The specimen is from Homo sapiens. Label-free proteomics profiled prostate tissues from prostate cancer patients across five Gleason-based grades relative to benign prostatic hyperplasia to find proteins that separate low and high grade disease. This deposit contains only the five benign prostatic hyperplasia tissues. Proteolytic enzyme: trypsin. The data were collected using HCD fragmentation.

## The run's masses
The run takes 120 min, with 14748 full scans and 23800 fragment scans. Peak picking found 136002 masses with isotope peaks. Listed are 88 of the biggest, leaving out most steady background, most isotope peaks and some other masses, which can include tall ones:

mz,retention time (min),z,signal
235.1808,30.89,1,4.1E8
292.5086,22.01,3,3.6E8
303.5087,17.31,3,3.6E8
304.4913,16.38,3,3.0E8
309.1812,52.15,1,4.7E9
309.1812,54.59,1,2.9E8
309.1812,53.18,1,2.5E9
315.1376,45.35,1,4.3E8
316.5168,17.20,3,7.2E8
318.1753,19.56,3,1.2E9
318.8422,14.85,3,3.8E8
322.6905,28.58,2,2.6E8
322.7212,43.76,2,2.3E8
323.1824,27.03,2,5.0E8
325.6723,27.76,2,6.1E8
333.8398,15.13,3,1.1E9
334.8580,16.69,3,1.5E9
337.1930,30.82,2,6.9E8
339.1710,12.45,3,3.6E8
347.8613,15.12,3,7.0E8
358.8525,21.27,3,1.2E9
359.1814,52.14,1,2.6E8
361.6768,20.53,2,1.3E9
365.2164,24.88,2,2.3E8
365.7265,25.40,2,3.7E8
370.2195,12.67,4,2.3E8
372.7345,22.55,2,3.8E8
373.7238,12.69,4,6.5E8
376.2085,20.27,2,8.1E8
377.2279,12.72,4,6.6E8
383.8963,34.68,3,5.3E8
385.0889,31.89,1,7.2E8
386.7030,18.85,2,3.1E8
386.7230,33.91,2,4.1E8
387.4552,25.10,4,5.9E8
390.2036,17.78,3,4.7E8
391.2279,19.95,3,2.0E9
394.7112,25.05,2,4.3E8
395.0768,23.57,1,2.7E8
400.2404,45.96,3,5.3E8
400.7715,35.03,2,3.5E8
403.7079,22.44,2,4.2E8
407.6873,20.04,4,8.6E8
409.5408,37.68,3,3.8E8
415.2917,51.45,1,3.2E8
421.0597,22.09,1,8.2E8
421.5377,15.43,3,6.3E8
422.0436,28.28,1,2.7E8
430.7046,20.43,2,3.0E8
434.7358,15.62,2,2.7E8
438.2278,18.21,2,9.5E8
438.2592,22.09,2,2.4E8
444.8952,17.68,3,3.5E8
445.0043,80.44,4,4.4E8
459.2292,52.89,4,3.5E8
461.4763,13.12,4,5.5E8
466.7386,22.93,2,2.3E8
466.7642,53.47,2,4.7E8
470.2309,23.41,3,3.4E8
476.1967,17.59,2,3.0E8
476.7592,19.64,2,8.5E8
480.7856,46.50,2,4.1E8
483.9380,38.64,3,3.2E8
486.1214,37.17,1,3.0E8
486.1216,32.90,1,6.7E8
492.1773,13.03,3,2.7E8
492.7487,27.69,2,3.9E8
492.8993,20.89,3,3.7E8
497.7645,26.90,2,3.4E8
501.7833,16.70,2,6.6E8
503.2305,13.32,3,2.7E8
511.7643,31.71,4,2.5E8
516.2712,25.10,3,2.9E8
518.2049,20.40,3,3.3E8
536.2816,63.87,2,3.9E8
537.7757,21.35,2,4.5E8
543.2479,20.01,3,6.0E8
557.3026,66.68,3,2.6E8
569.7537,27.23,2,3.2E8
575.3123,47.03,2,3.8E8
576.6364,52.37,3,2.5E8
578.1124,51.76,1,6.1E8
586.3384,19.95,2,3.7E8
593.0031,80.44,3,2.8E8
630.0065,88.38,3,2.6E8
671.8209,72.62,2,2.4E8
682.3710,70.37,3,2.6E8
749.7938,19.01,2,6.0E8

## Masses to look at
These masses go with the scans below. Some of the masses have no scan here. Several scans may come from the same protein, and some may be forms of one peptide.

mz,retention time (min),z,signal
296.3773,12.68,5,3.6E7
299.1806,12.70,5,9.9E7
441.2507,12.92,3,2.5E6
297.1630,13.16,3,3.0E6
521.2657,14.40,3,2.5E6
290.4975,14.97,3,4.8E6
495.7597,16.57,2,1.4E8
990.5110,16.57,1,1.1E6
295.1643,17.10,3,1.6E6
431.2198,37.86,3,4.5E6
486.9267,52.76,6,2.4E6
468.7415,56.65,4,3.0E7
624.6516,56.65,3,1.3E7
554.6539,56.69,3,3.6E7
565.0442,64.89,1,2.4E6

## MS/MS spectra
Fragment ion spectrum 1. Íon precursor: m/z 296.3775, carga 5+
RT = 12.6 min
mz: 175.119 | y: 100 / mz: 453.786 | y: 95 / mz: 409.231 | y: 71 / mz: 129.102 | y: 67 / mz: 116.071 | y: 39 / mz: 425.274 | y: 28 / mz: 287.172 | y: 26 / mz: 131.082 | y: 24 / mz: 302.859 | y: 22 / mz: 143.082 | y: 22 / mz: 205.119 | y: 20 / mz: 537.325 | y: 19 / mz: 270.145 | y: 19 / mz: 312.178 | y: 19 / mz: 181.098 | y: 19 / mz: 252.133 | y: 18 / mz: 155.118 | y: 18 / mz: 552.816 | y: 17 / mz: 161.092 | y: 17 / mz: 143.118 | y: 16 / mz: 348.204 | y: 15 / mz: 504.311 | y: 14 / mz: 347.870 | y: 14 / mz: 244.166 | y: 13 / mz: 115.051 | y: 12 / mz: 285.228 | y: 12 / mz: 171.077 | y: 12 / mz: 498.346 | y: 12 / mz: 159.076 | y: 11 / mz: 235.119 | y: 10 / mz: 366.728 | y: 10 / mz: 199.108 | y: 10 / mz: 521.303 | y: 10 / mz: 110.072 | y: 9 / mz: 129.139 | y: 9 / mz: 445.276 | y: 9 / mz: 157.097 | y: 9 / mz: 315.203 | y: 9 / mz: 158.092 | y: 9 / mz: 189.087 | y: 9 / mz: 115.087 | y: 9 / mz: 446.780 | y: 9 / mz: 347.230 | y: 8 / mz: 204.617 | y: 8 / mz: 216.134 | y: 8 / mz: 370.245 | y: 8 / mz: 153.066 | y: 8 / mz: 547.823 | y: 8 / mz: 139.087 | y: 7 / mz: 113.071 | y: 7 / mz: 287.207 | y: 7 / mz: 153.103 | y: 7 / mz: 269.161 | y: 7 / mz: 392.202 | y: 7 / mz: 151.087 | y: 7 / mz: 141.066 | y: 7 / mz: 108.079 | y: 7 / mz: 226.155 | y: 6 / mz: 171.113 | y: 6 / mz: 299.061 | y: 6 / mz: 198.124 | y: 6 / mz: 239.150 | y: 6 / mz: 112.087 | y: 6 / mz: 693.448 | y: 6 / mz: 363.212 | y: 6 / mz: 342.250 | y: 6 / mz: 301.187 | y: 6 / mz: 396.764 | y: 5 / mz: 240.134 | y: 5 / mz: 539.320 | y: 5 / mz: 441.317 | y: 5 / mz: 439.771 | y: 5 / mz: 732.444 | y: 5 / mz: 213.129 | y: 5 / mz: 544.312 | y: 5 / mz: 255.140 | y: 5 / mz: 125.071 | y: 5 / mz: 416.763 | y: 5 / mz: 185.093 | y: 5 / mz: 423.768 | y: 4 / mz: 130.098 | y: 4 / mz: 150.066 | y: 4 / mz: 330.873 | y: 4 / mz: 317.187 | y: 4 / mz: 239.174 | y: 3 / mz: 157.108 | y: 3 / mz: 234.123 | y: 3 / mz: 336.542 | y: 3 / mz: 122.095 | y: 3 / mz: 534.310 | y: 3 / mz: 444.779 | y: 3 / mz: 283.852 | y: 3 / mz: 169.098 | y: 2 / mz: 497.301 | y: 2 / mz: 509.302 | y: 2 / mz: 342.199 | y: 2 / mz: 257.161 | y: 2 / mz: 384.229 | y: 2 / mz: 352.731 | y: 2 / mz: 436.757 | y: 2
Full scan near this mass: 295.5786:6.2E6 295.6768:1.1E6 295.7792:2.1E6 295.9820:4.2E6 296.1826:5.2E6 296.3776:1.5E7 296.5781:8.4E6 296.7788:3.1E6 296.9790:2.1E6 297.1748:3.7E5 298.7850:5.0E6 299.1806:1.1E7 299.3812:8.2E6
Interpretation: KSAPSTGGVK[+28.0313]KPHR
Conf.: 80%
Other contenders: KSAPSTGGVKK[+28.0313]PHR (5%)
Source protein: Histone H3.3 (H3-3A, P84243)
Fragment annotation for the leading candidate: {"110.072": "H immonium", "112.087": "R-NH3 immonium", "115.051": "internal-GG", "129.102": "internal-GV-CO", "131.082": "internal-SA-CO", "141.066": "internal-SA-H2O", "157.097": "internal-GV", "157.108": "y1-H2O", "158.092": "y1-NH3", "159.076": "internal-SA", "161.092": "internal-ST-CO", "169.098": "internal-AP", "171.077": "internal-ST-H2O", "175.119": "y1", "185.093": "internal-PS", "189.087": "internal-ST", "198.124": "b2-H2O", "199.108": "b2-NH3", "205.119": "y3^2+", "216.134": "b2", "226.155": "internal-KP", "235.119": "internal-PH", "269.161": "b3-H2O", "270.145": "b3-NH3", "283.852": "y7^3+", "285.228": "internal-K[+28.0313]K", "287.172": "b3", "302.859": "y8^3+", "312.178": "y2", "336.542": "y9^3+", "347.230": "y5^2+", "363.212": "internal-KPH", "370.245": "internal-GGVK[+28.0313]", "384.229": "b4", "392.202": "y3-NH3", "396.764": "y6^2+", "409.231": "y3", "416.763": "y7-NH3^2+", "425.274": "y7^2+", "441.317": "internal-GVK[+28.0313]K", "445.276": "y8-NH3^2+", "453.786": "y8^2+", "504.311": "y9^2+", "537.325": "y4", "547.823": "y10^2+", "693.448": "y5"}

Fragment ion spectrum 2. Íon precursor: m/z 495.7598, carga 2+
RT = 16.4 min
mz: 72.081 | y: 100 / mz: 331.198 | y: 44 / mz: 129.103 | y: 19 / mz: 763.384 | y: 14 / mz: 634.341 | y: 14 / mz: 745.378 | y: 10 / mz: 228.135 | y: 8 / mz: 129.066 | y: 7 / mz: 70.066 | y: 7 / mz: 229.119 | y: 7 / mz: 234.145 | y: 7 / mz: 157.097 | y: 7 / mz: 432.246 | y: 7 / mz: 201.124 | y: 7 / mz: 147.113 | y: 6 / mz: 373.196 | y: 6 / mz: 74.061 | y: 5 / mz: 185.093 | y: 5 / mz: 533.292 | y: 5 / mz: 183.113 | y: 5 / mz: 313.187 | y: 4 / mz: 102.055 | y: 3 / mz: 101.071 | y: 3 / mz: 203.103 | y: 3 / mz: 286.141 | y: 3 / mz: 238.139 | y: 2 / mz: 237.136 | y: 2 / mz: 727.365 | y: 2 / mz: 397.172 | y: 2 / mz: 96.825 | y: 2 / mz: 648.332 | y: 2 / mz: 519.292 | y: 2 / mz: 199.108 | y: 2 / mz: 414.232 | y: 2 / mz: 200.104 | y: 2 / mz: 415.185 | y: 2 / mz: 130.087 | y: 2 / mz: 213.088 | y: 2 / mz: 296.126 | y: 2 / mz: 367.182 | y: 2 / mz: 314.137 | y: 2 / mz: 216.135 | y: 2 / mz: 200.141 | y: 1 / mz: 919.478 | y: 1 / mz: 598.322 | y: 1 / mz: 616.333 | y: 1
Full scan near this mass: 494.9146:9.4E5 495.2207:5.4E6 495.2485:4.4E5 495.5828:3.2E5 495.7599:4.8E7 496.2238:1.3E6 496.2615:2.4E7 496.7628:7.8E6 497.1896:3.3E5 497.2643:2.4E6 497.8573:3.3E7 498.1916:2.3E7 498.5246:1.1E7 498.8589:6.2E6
Interpretation: AGVETTTPSK
Conf.: 99%
Source protein: Immunoglobulin lambda constant 2 (IGLC2, P0DOY2) (or a close relative)
Fragment annotation: {"70.066": "P immonium", "72.081": "V immonium", "74.061": "T immonium", "101.071": "a2", "102.055": "E immonium", "129.066": "b2", "129.103": "y1-H2O", "130.087": "y1-NH3", "147.113": "y1", "157.097": "internal-GV", "185.093": "internal-PS", "199.108": "internal-TP", "200.141": "a3", "201.124": "internal-VE-CO", "203.103": "internal-TT", "216.135": "y2-H2O", "228.135": "b3", "229.119": "internal-VE", "234.145": "y2", "286.141": "internal-GVE", "313.187": "y3-H2O", "331.198": "y3", "414.232": "y4-H2O", "432.246": "y4", "533.292": "y5", "616.333": "y6-H2O", "634.341": "y6", "745.378": "y7-H2O", "763.384": "y7", "919.478": "y9"}

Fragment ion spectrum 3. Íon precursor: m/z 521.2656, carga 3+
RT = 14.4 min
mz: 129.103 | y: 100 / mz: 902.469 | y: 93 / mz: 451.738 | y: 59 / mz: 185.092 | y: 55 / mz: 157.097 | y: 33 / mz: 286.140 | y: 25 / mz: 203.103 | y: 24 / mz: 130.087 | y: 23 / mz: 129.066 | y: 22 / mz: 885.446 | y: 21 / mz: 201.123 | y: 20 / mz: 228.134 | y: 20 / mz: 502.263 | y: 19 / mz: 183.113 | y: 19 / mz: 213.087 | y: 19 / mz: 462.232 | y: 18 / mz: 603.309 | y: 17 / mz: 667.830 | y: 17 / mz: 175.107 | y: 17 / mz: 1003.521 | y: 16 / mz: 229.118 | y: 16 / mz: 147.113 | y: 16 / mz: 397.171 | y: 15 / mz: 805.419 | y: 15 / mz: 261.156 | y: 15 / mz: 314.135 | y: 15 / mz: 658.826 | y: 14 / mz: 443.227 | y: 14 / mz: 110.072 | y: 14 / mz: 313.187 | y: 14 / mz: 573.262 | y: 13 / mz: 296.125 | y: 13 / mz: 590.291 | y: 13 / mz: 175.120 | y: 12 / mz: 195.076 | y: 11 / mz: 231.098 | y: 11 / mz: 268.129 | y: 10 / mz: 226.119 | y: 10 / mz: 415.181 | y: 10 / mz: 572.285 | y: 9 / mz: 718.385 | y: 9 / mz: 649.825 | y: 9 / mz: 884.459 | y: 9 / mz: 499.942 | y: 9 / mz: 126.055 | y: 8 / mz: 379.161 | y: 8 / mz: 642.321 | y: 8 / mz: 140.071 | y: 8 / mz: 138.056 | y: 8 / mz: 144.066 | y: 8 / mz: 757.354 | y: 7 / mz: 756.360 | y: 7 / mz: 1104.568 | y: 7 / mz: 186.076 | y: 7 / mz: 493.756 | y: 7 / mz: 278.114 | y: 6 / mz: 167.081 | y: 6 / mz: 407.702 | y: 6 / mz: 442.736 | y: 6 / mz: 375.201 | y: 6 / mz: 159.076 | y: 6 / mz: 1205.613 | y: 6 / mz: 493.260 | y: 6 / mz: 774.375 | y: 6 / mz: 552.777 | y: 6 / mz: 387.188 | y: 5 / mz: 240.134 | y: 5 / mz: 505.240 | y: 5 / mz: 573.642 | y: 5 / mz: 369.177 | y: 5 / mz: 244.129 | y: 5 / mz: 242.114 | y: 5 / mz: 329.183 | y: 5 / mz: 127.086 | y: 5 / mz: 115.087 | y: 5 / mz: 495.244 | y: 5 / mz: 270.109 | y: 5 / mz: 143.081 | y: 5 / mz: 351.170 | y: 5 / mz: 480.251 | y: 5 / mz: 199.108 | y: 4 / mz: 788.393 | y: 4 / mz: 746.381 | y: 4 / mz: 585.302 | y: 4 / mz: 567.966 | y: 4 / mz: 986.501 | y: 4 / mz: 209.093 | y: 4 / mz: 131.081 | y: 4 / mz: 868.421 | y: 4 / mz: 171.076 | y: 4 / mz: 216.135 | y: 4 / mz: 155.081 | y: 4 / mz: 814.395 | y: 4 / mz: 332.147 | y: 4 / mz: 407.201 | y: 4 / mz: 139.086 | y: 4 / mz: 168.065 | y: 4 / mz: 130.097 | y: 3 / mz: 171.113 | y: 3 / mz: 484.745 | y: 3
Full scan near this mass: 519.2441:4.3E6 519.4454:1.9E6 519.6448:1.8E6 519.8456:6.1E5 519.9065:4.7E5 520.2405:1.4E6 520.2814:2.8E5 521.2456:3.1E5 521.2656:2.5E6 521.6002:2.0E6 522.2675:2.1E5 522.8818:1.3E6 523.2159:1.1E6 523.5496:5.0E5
Against scan 2, the neutral mass is about 571.27 Da heavier. Shared peaks include that scan's b2, b3 and y1. Shifted by that mass: that scan's y2 to 805.419 (y7 here), y3 to 902.469 (y8 here), y4 to 1003.521 (y9 here), y5 to 1104.568 (y10 here), y6 to 1205.613 (y11 here).
Interpretation: AGVETTTPSKQSNNK
Conf.: 99%
Source protein: Immunoglobulin lambda constant 2 (IGLC2, P0DOY2) (or a close relative)
Fragment annotation: {"129.066": "b2", "129.103": "y1-H2O", "130.087": "y1-NH3", "131.081": "y2^2+", "147.113": "y1", "157.097": "internal-GV", "167.081": "internal-PS-H2O", "171.113": "internal-TP-CO", "175.107": "internal-TT-CO", "185.092": "internal-PS", "199.108": "internal-TP", "201.123": "internal-VE-CO", "203.103": "internal-TT", "213.087": "internal-ET-H2O", "216.135": "internal-SK", "228.134": "b3", "229.118": "internal-VE", "231.098": "internal-ET", "244.129": "y2-NH3", "261.156": "y2", "268.129": "internal-GVE-H2O", "286.140": "internal-GVE", "313.187": "internal-PSK", "314.135": "internal-ETT-H2O", "332.147": "internal-ETT", "375.201": "y3", "387.188": "internal-GVET", "442.736": "y8-H2O^2+", "443.227": "y8-NH3^2+", "451.738": "y8^2+", "462.232": "y4", "493.260": "y9-H2O^2+", "502.263": "y9^2+", "572.285": "y5-H2O", "573.262": "y5-NH3", "590.291": "y5", "603.309": "y11^2+", "642.321": "internal-PSKQSN", "658.826": "y12-H2O^2+", "667.830": "y12^2+", "718.385": "y6", "788.393": "y7-NH3", "805.419": "y7", "884.459": "y8-H2O", "885.446": "y8-NH3", "902.469": "y8", "986.501": "y9-NH3", "1003.521": "y9", "1104.568": "y10", "1205.613": "y11"}

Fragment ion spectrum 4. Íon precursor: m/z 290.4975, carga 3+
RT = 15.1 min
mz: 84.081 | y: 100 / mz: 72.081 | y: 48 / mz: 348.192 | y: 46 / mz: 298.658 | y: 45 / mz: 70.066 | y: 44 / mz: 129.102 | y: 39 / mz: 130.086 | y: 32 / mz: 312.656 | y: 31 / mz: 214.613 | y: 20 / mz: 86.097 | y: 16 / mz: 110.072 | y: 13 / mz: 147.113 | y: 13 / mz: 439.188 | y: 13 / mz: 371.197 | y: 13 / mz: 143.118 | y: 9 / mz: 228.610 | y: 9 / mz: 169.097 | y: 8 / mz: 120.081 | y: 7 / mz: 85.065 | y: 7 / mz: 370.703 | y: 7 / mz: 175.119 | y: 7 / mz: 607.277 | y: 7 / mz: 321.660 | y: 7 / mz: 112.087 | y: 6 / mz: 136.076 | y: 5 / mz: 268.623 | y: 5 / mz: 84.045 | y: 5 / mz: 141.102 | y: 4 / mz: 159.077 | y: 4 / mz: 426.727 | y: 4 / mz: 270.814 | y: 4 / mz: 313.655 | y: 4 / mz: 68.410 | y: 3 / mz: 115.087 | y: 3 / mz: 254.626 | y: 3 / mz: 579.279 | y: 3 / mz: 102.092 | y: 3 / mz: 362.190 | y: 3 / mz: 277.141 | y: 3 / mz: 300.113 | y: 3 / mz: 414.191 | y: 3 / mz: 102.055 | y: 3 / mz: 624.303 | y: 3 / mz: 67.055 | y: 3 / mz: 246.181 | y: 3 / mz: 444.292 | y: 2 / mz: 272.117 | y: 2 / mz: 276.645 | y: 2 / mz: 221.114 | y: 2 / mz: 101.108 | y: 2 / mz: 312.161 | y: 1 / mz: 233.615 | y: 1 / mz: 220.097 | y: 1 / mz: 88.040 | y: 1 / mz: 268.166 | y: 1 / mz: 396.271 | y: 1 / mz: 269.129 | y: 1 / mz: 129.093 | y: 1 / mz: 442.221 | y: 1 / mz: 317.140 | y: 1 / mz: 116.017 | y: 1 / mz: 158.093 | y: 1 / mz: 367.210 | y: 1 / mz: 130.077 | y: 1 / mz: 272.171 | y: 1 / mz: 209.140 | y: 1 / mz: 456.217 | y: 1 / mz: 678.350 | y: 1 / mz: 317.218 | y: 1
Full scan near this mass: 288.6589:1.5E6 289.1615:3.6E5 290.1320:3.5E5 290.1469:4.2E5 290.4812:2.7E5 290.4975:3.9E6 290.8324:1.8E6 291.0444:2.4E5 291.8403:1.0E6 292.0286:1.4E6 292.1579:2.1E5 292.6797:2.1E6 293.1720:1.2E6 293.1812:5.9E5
Interpretation: C[+39.9949]RRPAVK
Conf.: 75%
Source protein: Large ribosomal subunit protein eL20 (RPL18A, Q02543), if the peptide is right
Fragment annotation: {"70.066": "P immonium", "72.081": "V immonium", "84.081": "K-NH3 immonium", "101.108": "K immonium", "112.087": "R-NH3 immonium", "116.017": "a1", "129.102": "y1-H2O", "130.086": "y1-NH3", "147.113": "y1", "220.097": "b3-NH3^2+", "228.610": "b3^2+", "246.181": "y2", "268.166": "internal-PAV", "268.623": "b4-NH3^2+", "272.117": "a2", "300.113": "b2", "312.656": "b5^2+", "317.218": "y3", "362.190": "b6^2+", "439.188": "b3-NH3", "456.217": "b3", "607.277": "b5-NH3", "624.303": "b5"}

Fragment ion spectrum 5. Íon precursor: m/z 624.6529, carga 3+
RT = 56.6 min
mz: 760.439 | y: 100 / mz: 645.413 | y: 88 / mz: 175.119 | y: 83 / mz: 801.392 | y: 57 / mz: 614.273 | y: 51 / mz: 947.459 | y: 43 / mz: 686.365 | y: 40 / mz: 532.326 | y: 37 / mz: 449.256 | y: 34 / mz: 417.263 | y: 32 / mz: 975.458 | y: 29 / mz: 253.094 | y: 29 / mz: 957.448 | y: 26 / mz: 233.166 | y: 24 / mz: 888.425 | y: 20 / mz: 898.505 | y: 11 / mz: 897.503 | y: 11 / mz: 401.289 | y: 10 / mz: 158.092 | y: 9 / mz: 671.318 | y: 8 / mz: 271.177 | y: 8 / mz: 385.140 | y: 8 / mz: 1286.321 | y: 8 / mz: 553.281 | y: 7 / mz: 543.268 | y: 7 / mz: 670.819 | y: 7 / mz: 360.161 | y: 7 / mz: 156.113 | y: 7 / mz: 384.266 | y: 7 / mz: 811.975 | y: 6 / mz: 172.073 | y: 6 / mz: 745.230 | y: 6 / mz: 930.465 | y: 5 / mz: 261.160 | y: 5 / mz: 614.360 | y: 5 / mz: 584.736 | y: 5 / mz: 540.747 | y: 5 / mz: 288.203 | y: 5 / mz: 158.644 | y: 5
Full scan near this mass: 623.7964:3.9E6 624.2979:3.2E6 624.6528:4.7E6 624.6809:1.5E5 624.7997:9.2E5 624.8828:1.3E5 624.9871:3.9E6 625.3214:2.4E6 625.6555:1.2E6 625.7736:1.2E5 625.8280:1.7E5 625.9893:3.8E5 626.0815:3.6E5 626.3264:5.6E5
Interpretation: FLRPGDDSSHDLMLLR
Conf.: 99%
Source protein: Prostate-specific antigen (KLK3, P07288)
Fragment annotation: {"158.092": "y1-NH3", "175.119": "y1", "233.166": "a2", "253.094": "internal-HD", "261.160": "b2", "271.177": "y2-NH3", "288.203": "y2", "360.161": "internal-DLM", "384.266": "y3-NH3", "401.289": "y3", "417.263": "b3", "449.256": "y7^2+", "532.326": "y4", "614.273": "b11^2+", "645.413": "y5", "670.819": "b12^2+", "671.318": "y12-NH3^2+", "686.365": "b6", "760.439": "y6", "801.392": "b7", "888.425": "b8", "897.503": "y7", "898.505": "y7 M+1", "947.459": "a9", "957.448": "b9-H2O", "975.458": "b9"}

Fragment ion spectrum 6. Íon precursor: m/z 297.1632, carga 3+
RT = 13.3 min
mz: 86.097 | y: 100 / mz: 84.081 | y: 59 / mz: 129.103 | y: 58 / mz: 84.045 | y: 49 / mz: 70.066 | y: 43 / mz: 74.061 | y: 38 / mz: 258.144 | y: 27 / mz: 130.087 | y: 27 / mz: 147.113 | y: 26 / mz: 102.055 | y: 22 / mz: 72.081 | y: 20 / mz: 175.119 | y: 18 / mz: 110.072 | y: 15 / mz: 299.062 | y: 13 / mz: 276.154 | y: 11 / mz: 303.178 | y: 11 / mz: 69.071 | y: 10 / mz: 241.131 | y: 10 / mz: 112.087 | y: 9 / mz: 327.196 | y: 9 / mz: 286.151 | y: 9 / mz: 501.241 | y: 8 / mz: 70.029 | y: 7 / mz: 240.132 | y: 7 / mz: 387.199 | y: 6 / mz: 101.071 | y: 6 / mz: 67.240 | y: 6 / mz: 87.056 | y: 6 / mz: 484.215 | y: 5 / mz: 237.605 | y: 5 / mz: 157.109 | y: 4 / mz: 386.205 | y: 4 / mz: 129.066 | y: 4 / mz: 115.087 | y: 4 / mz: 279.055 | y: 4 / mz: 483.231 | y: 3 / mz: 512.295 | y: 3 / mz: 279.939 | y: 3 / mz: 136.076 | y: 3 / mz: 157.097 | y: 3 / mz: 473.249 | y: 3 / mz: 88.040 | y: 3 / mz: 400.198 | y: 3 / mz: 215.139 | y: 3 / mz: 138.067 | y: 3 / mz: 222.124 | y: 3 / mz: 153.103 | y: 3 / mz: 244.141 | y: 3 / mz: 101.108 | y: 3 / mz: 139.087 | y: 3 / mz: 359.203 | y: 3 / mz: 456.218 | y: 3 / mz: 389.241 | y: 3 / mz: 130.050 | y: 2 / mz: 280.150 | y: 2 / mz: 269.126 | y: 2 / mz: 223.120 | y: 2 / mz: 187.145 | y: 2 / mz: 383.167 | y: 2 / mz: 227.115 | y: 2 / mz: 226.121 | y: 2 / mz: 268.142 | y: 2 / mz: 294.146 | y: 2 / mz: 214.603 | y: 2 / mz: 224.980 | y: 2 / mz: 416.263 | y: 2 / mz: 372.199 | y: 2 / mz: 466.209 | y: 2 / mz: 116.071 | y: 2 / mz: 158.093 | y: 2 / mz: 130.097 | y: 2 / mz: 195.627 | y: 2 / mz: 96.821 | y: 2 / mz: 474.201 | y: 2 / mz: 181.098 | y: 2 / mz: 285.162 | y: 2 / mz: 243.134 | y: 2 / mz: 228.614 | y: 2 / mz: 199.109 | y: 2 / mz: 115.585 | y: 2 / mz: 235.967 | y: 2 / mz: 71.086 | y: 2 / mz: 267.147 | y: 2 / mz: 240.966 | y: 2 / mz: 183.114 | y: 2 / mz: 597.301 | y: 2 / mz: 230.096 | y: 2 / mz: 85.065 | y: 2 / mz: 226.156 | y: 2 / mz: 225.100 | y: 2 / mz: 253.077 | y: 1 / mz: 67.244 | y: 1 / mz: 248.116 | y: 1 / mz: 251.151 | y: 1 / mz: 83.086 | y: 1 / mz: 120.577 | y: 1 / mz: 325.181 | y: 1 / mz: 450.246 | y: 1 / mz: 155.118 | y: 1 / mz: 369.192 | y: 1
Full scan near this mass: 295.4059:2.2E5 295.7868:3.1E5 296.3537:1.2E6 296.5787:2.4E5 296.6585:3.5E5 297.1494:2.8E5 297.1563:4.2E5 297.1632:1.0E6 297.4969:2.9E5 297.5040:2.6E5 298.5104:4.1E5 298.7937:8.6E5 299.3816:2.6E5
Interpretation: TRENLEK
Conf.: 45%
Other contenders: SRQELEK (35%)
Source protein: Caveolae-associated protein 1 (CAVIN1, Q6NZI2) (or a close relative), if the peptide is right
Fragment annotation for the leading candidate: {"74.061": "y1^2+", "84.045": "E-H2O immonium", "84.081": "K-NH3 immonium", "86.097": "L/I immonium", "87.056": "N immonium", "101.108": "K immonium", "102.055": "E immonium", "112.087": "R-NH3 immonium", "120.577": "b2-H2O^2+", "129.103": "y1-H2O", "130.087": "y1-NH3", "147.113": "y1", "241.131": "b2-NH3", "258.144": "y2-H2O", "276.154": "y2", "359.203": "a3", "369.192": "b3-H2O", "386.205": "y6-NH3^2+", "387.199": "b3", "389.241": "y3", "400.198": "internal-REN", "473.249": "a4", "483.231": "b4-H2O", "484.215": "b4-NH3", "501.241": "b4", "597.301": "b5-NH3"}

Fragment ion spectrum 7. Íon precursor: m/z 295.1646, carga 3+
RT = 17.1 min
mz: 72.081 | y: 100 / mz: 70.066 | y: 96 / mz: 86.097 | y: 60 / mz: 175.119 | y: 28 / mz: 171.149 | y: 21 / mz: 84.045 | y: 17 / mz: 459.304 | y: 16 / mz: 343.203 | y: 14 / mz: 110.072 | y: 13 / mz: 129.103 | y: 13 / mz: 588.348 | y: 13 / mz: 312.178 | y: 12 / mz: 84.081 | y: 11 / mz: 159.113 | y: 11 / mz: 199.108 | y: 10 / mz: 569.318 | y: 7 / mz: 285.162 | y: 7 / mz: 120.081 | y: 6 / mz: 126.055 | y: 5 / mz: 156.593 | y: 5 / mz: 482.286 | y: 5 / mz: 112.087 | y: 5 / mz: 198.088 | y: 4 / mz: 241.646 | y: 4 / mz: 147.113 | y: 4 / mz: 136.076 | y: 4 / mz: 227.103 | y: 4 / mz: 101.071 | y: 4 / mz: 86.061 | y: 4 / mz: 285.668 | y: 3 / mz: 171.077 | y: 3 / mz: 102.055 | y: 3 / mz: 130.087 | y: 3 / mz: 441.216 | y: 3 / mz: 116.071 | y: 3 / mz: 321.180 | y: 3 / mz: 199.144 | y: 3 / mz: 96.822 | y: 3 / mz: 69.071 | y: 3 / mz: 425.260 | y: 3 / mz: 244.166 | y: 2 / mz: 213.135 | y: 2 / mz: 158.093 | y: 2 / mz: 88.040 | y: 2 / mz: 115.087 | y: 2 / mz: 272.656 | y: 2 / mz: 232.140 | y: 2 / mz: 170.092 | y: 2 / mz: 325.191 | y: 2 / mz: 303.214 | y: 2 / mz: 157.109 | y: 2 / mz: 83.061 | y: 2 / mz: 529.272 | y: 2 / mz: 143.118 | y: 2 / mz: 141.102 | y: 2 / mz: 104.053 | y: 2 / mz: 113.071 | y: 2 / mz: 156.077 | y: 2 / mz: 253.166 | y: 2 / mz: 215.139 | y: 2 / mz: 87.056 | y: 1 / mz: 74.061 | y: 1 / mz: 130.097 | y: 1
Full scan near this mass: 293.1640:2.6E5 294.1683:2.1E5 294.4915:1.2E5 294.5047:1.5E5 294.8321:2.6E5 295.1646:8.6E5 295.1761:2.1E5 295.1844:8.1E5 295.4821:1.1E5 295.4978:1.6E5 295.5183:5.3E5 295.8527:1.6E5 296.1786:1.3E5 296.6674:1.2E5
Interpretation: QSVSGLHR
Conf.: 90%
Source protein: Leucine-rich repeat-containing protein 47 (LRRC47, Q8N1G4)
Fragment annotation: {"72.081": "V immonium", "84.045": "Q-NH3 immonium", "86.097": "L/I immonium", "101.071": "a1", "110.072": "H immonium", "112.087": "R-NH3 immonium", "156.593": "y2^2+", "157.109": "y1-H2O", "158.093": "y1-NH3", "175.119": "y1", "198.088": "b2-H2O", "213.135": "y3^2+", "241.646": "y4^2+", "285.162": "y5^2+", "312.178": "y2", "425.260": "y3", "482.286": "y4", "569.318": "y5"}

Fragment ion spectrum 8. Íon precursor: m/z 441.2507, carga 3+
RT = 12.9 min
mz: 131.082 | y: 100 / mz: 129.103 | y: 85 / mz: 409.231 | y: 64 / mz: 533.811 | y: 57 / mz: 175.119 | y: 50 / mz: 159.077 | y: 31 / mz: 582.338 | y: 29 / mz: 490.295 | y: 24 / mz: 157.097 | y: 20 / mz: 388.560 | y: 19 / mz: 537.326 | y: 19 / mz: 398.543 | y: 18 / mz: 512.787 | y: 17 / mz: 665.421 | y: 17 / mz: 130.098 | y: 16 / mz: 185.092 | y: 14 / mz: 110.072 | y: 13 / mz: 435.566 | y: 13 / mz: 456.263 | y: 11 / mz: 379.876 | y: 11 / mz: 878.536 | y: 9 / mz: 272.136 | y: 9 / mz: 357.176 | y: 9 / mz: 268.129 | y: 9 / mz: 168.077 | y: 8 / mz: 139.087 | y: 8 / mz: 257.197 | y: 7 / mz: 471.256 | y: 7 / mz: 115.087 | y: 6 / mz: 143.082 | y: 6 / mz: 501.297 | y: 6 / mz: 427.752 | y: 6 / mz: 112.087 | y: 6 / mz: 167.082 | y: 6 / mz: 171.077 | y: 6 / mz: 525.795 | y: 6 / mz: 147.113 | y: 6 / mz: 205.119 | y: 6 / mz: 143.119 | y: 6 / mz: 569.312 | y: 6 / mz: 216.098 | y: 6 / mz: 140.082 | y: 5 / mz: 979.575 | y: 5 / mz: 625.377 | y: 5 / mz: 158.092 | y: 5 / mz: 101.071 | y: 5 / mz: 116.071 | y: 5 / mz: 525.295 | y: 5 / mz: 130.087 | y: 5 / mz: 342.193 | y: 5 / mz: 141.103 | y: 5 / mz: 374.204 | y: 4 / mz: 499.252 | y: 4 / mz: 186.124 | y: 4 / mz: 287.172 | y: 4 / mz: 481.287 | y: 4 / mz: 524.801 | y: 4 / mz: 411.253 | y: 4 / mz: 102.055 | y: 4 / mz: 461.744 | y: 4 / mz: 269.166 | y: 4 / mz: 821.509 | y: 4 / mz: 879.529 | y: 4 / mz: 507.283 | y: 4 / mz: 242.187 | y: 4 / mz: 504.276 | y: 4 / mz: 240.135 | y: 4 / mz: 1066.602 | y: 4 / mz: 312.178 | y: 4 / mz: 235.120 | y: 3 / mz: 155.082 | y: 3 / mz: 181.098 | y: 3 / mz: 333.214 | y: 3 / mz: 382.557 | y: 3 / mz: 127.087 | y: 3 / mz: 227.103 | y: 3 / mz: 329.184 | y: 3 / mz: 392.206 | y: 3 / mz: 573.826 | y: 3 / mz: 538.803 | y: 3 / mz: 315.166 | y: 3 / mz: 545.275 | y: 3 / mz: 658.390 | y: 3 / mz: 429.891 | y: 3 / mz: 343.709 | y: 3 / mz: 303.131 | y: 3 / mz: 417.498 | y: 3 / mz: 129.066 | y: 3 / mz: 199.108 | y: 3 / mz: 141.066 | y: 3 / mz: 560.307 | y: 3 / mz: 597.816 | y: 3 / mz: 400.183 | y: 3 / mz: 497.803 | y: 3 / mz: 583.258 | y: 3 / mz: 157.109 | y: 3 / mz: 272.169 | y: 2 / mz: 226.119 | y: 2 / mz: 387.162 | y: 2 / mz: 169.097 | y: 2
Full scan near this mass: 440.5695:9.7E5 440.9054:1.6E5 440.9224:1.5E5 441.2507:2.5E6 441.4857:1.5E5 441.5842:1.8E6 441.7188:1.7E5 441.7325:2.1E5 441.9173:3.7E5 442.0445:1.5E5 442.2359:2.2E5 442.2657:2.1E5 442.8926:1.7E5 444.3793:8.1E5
Interpretation: SAPSTGGVKKPHR
Conf.: 99%
Source protein: Histone H3.3 (H3-3A, P84243)
Fragment annotation: {"110.072": "H immonium", "112.087": "R-NH3 immonium", "129.103": "internal-GV-CO", "131.082": "a2", "141.066": "b2-H2O", "141.103": "internal-AP-CO", "157.097": "internal-GV", "157.109": "y1-H2O", "158.092": "y1-NH3", "159.077": "b2", "167.082": "internal-PS-H2O", "169.097": "internal-AP", "175.119": "y1", "185.092": "internal-PS", "205.119": "y3^2+", "216.098": "internal-TGG", "235.120": "internal-PH", "257.197": "internal-KK", "269.166": "y4^2+", "303.131": "internal-STGG", "312.178": "y2", "315.166": "internal-TGGV", "333.214": "y5^2+", "357.176": "internal-APST", "388.560": "y11^3+", "392.206": "y3-NH3", "400.183": "internal-PSTGG", "409.231": "y3", "411.253": "y7^2+", "481.287": "y9-H2O^2+", "490.295": "y9^2+", "499.252": "internal-PSTGGV", "524.801": "y10-H2O^2+", "525.295": "y10-NH3^2+", "525.795": "y10-NH3^2+ M+1", "533.811": "y10^2+", "537.326": "y4", "573.826": "y11-NH3^2+", "582.338": "y11^2+", "665.421": "y5", "821.509": "y7", "878.536": "y8", "979.575": "y9", "1066.602": "y10"}

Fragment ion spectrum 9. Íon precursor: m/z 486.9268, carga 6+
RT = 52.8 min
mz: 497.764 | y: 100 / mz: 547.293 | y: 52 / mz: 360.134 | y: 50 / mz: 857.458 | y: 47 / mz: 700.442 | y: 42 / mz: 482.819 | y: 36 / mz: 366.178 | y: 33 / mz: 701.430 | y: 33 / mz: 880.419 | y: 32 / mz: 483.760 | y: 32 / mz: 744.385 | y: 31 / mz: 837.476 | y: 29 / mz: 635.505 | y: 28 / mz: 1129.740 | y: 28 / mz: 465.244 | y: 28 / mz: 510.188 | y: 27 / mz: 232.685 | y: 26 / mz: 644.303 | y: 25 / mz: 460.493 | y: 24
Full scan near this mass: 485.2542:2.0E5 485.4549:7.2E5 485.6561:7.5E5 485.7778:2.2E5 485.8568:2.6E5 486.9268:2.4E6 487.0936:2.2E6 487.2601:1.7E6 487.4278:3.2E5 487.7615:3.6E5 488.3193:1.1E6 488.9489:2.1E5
Interpretation: KLQC[+57.0215]VDLHVISNDVC[+57.0215]AQVHPQKVTK
Conf.: 60%
Source protein: Prostate-specific antigen (KLK3, P07288), if the peptide is right
Fragment annotation: {"360.134": "internal-C[+57.0215]AQ", "366.178": "internal-DLH", "497.764": "b8^2+", "547.293": "b9^2+", "700.442": "y6", "744.385": "b6", "857.458": "b7"}

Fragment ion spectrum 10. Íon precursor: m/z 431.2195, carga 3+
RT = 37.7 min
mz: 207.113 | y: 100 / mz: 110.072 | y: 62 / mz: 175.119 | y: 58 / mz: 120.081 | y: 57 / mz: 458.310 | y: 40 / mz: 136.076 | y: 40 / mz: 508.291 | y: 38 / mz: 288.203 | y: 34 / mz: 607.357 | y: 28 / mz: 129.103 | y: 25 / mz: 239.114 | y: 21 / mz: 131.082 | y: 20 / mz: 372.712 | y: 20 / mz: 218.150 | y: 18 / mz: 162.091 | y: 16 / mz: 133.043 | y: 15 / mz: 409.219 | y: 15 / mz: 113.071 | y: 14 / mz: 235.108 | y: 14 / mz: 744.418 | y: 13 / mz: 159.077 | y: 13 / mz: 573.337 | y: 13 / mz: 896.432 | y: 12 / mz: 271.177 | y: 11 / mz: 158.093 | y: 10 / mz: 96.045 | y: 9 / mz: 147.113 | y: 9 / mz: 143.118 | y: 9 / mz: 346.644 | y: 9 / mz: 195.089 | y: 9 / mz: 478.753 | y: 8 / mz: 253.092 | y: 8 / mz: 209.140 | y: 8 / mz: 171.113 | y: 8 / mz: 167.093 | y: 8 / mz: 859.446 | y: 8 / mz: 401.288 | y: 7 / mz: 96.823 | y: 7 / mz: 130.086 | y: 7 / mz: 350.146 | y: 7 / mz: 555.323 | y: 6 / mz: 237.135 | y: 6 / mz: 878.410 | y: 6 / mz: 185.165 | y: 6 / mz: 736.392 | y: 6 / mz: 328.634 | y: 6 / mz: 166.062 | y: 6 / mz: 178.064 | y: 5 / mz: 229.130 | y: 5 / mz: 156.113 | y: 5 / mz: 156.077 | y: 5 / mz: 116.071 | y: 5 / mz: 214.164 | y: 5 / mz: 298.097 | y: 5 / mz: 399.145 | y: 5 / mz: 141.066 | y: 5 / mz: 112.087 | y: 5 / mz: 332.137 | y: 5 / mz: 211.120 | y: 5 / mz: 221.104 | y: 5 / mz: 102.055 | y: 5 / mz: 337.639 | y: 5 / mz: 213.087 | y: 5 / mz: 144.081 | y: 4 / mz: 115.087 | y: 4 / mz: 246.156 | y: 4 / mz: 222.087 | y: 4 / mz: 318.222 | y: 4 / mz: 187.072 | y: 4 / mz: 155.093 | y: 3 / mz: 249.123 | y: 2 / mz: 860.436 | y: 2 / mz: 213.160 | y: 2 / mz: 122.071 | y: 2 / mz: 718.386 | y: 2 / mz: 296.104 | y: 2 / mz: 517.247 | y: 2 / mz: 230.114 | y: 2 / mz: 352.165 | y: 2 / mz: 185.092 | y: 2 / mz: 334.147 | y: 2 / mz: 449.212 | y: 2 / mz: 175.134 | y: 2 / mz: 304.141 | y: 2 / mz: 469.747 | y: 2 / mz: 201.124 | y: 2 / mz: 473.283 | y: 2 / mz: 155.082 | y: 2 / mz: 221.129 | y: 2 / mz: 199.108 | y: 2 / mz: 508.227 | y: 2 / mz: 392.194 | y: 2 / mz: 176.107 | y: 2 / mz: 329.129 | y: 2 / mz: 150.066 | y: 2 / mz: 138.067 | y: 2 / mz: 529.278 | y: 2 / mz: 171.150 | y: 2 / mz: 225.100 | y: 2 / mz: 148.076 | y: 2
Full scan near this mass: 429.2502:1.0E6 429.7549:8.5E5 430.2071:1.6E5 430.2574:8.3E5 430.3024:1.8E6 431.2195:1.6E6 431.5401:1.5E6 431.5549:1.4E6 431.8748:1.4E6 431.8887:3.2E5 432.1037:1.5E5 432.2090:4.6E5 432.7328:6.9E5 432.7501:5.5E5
Interpretation: SFTPDHVVYAR
Conf.: 99%
Source protein: Caveolae-associated protein 1 (CAVIN1, Q6NZI2)
Fragment annotation: {"110.072": "H immonium", "112.087": "R-NH3 immonium", "120.081": "F immonium", "136.076": "Y immonium", "158.093": "y1-NH3", "171.113": "internal-TP-CO", "175.119": "y1", "185.092": "internal-PD-CO", "199.108": "internal-TP", "207.113": "a2", "209.140": "internal-HV-CO", "213.087": "internal-PD", "221.129": "internal-FT-CO", "225.100": "internal-DH-CO", "229.130": "y2-NH3", "235.108": "b2", "237.135": "internal-HV", "246.156": "y2", "249.123": "internal-FT", "253.092": "internal-DH", "334.147": "b6-H2O^2+", "350.146": "internal-PDH", "352.165": "internal-DHV", "372.712": "y6^2+", "392.194": "y3-NH3", "409.219": "y3", "449.212": "internal-PDHV", "469.747": "y8-H2O^2+", "478.753": "y8^2+", "508.291": "y4", "529.278": "y9^2+", "607.357": "y5", "744.418": "y6", "859.446": "y7"}

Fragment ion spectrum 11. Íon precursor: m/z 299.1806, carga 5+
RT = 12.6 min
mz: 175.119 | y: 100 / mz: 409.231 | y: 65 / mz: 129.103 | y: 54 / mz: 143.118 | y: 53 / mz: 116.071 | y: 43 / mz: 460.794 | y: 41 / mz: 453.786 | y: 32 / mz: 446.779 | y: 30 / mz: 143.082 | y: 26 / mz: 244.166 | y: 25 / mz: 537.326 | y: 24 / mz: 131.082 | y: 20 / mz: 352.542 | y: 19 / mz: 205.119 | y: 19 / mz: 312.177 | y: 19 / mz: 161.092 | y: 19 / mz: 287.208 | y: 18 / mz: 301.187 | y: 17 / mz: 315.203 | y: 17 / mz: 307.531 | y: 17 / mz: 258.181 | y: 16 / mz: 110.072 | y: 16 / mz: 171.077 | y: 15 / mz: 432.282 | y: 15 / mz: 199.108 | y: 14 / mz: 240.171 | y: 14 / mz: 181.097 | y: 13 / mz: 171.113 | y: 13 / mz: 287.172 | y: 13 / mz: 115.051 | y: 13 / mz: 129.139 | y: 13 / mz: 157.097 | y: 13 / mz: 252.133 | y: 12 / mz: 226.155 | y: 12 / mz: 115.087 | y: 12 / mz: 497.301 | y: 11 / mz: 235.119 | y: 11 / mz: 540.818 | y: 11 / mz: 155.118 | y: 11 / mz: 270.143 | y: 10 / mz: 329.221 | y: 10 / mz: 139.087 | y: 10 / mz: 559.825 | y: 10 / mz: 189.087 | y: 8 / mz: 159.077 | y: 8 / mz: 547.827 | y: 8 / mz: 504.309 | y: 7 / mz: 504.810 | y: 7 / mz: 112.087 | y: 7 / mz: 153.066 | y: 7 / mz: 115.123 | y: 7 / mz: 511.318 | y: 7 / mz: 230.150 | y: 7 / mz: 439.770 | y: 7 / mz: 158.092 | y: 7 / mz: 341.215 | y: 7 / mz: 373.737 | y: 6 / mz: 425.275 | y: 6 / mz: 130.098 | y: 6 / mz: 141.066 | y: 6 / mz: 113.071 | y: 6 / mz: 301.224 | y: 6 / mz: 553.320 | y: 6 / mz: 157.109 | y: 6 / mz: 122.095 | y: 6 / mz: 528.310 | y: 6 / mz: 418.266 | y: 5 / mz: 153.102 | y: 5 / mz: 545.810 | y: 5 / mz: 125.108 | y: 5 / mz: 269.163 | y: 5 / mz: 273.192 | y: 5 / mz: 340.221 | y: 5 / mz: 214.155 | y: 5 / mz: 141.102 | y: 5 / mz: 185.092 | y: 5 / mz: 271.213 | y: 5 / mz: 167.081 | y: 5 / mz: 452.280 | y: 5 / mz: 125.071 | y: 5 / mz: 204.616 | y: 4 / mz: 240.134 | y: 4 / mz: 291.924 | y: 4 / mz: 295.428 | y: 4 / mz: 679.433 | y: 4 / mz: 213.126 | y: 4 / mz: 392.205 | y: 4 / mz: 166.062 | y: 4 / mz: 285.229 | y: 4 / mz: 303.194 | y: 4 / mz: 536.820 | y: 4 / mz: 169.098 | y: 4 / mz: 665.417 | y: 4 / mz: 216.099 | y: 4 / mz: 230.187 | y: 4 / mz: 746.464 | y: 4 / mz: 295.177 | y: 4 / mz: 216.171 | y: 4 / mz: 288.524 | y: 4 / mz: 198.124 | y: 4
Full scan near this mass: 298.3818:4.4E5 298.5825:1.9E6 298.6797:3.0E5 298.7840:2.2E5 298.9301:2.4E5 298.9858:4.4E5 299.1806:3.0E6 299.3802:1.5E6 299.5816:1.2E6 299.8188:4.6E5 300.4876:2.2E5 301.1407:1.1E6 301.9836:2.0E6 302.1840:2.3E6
Relative to scan 8, this peptide measures about 170.14 Da heavier. Shared peaks include that scan's y1, y2, y3, y3^2+, y4 and y4^2+.
Interpretation: KSAPSTGGVK[+42.0470]KPHR
Conf.: 75%
Source protein: Histone H3.3 (H3-3A, P84243), if the peptide is right
Fragment annotation: {"110.072": "H immonium", "112.087": "R-NH3 immonium", "157.109": "y1-H2O", "158.092": "y1-NH3", "175.119": "y1", "198.124": "b2-H2O", "199.108": "b2-NH3", "205.119": "y3^2+", "216.099": "internal-TGG", "269.163": "y4^2+", "270.143": "b3-NH3", "287.172": "b3", "288.524": "y7^3+", "307.531": "y8^3+", "312.177": "y2", "341.215": "y9^3+", "392.205": "y3-NH3", "409.231": "y3", "432.282": "y7^2+", "452.280": "y8-NH3^2+", "460.794": "y8^2+", "511.318": "y9^2+", "537.326": "y4"}

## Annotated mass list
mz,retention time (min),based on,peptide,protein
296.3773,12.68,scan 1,KSAPSTGGVK[+28.0313]KPHR (site uncertain),H3-3A
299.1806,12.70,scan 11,KSAPSTGGVK[+42.0470]KPHR (uncertain),"H3-3A, if the peptide is right"
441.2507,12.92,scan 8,SAPSTGGVKKPHR,H3-3A
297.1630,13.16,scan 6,TRENLEK (only a guess),"CAVIN1 (or a close relative), if the peptide is right"
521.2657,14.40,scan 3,AGVETTTPSKQSNNK,IGLC2 (or a close relative)
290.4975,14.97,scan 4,C[+39.9949]RRPAVK (uncertain),"RPL18A, if the peptide is right"
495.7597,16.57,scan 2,AGVETTTPSK,IGLC2 (or a close relative)
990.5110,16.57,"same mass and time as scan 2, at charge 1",AGVETTTPSK,IGLC2 (or a close relative)
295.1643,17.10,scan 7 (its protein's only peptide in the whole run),QSVSGLHR,LRRC47 (rests on one peptide)
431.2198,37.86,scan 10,SFTPDHVVYAR,CAVIN1
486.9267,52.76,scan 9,KLQC[+57.0215]VDLHVISNDVC[+57.0215]AQVHPQKVTK (uncertain),"KLK3, if the peptide is right"
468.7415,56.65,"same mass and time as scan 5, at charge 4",FLRPGDDSSHDLMLLR,KLK3
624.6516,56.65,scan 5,FLRPGDDSSHDLMLLR,KLK3
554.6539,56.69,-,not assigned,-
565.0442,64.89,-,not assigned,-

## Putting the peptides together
- Scans 1 and 8: 2 peptides of Histone H3.3 (H3-3A, P84243). These scans cover residues 28-41 of its 136 residues. Scan 11 may belong here too.
- Scans 2 and 3: 2 peptides of Immunoglobulin lambda constant 2 (IGLC2, P0DOY2). These scans cover residues 51-65 of its 106 residues. Each could also come from a close relative.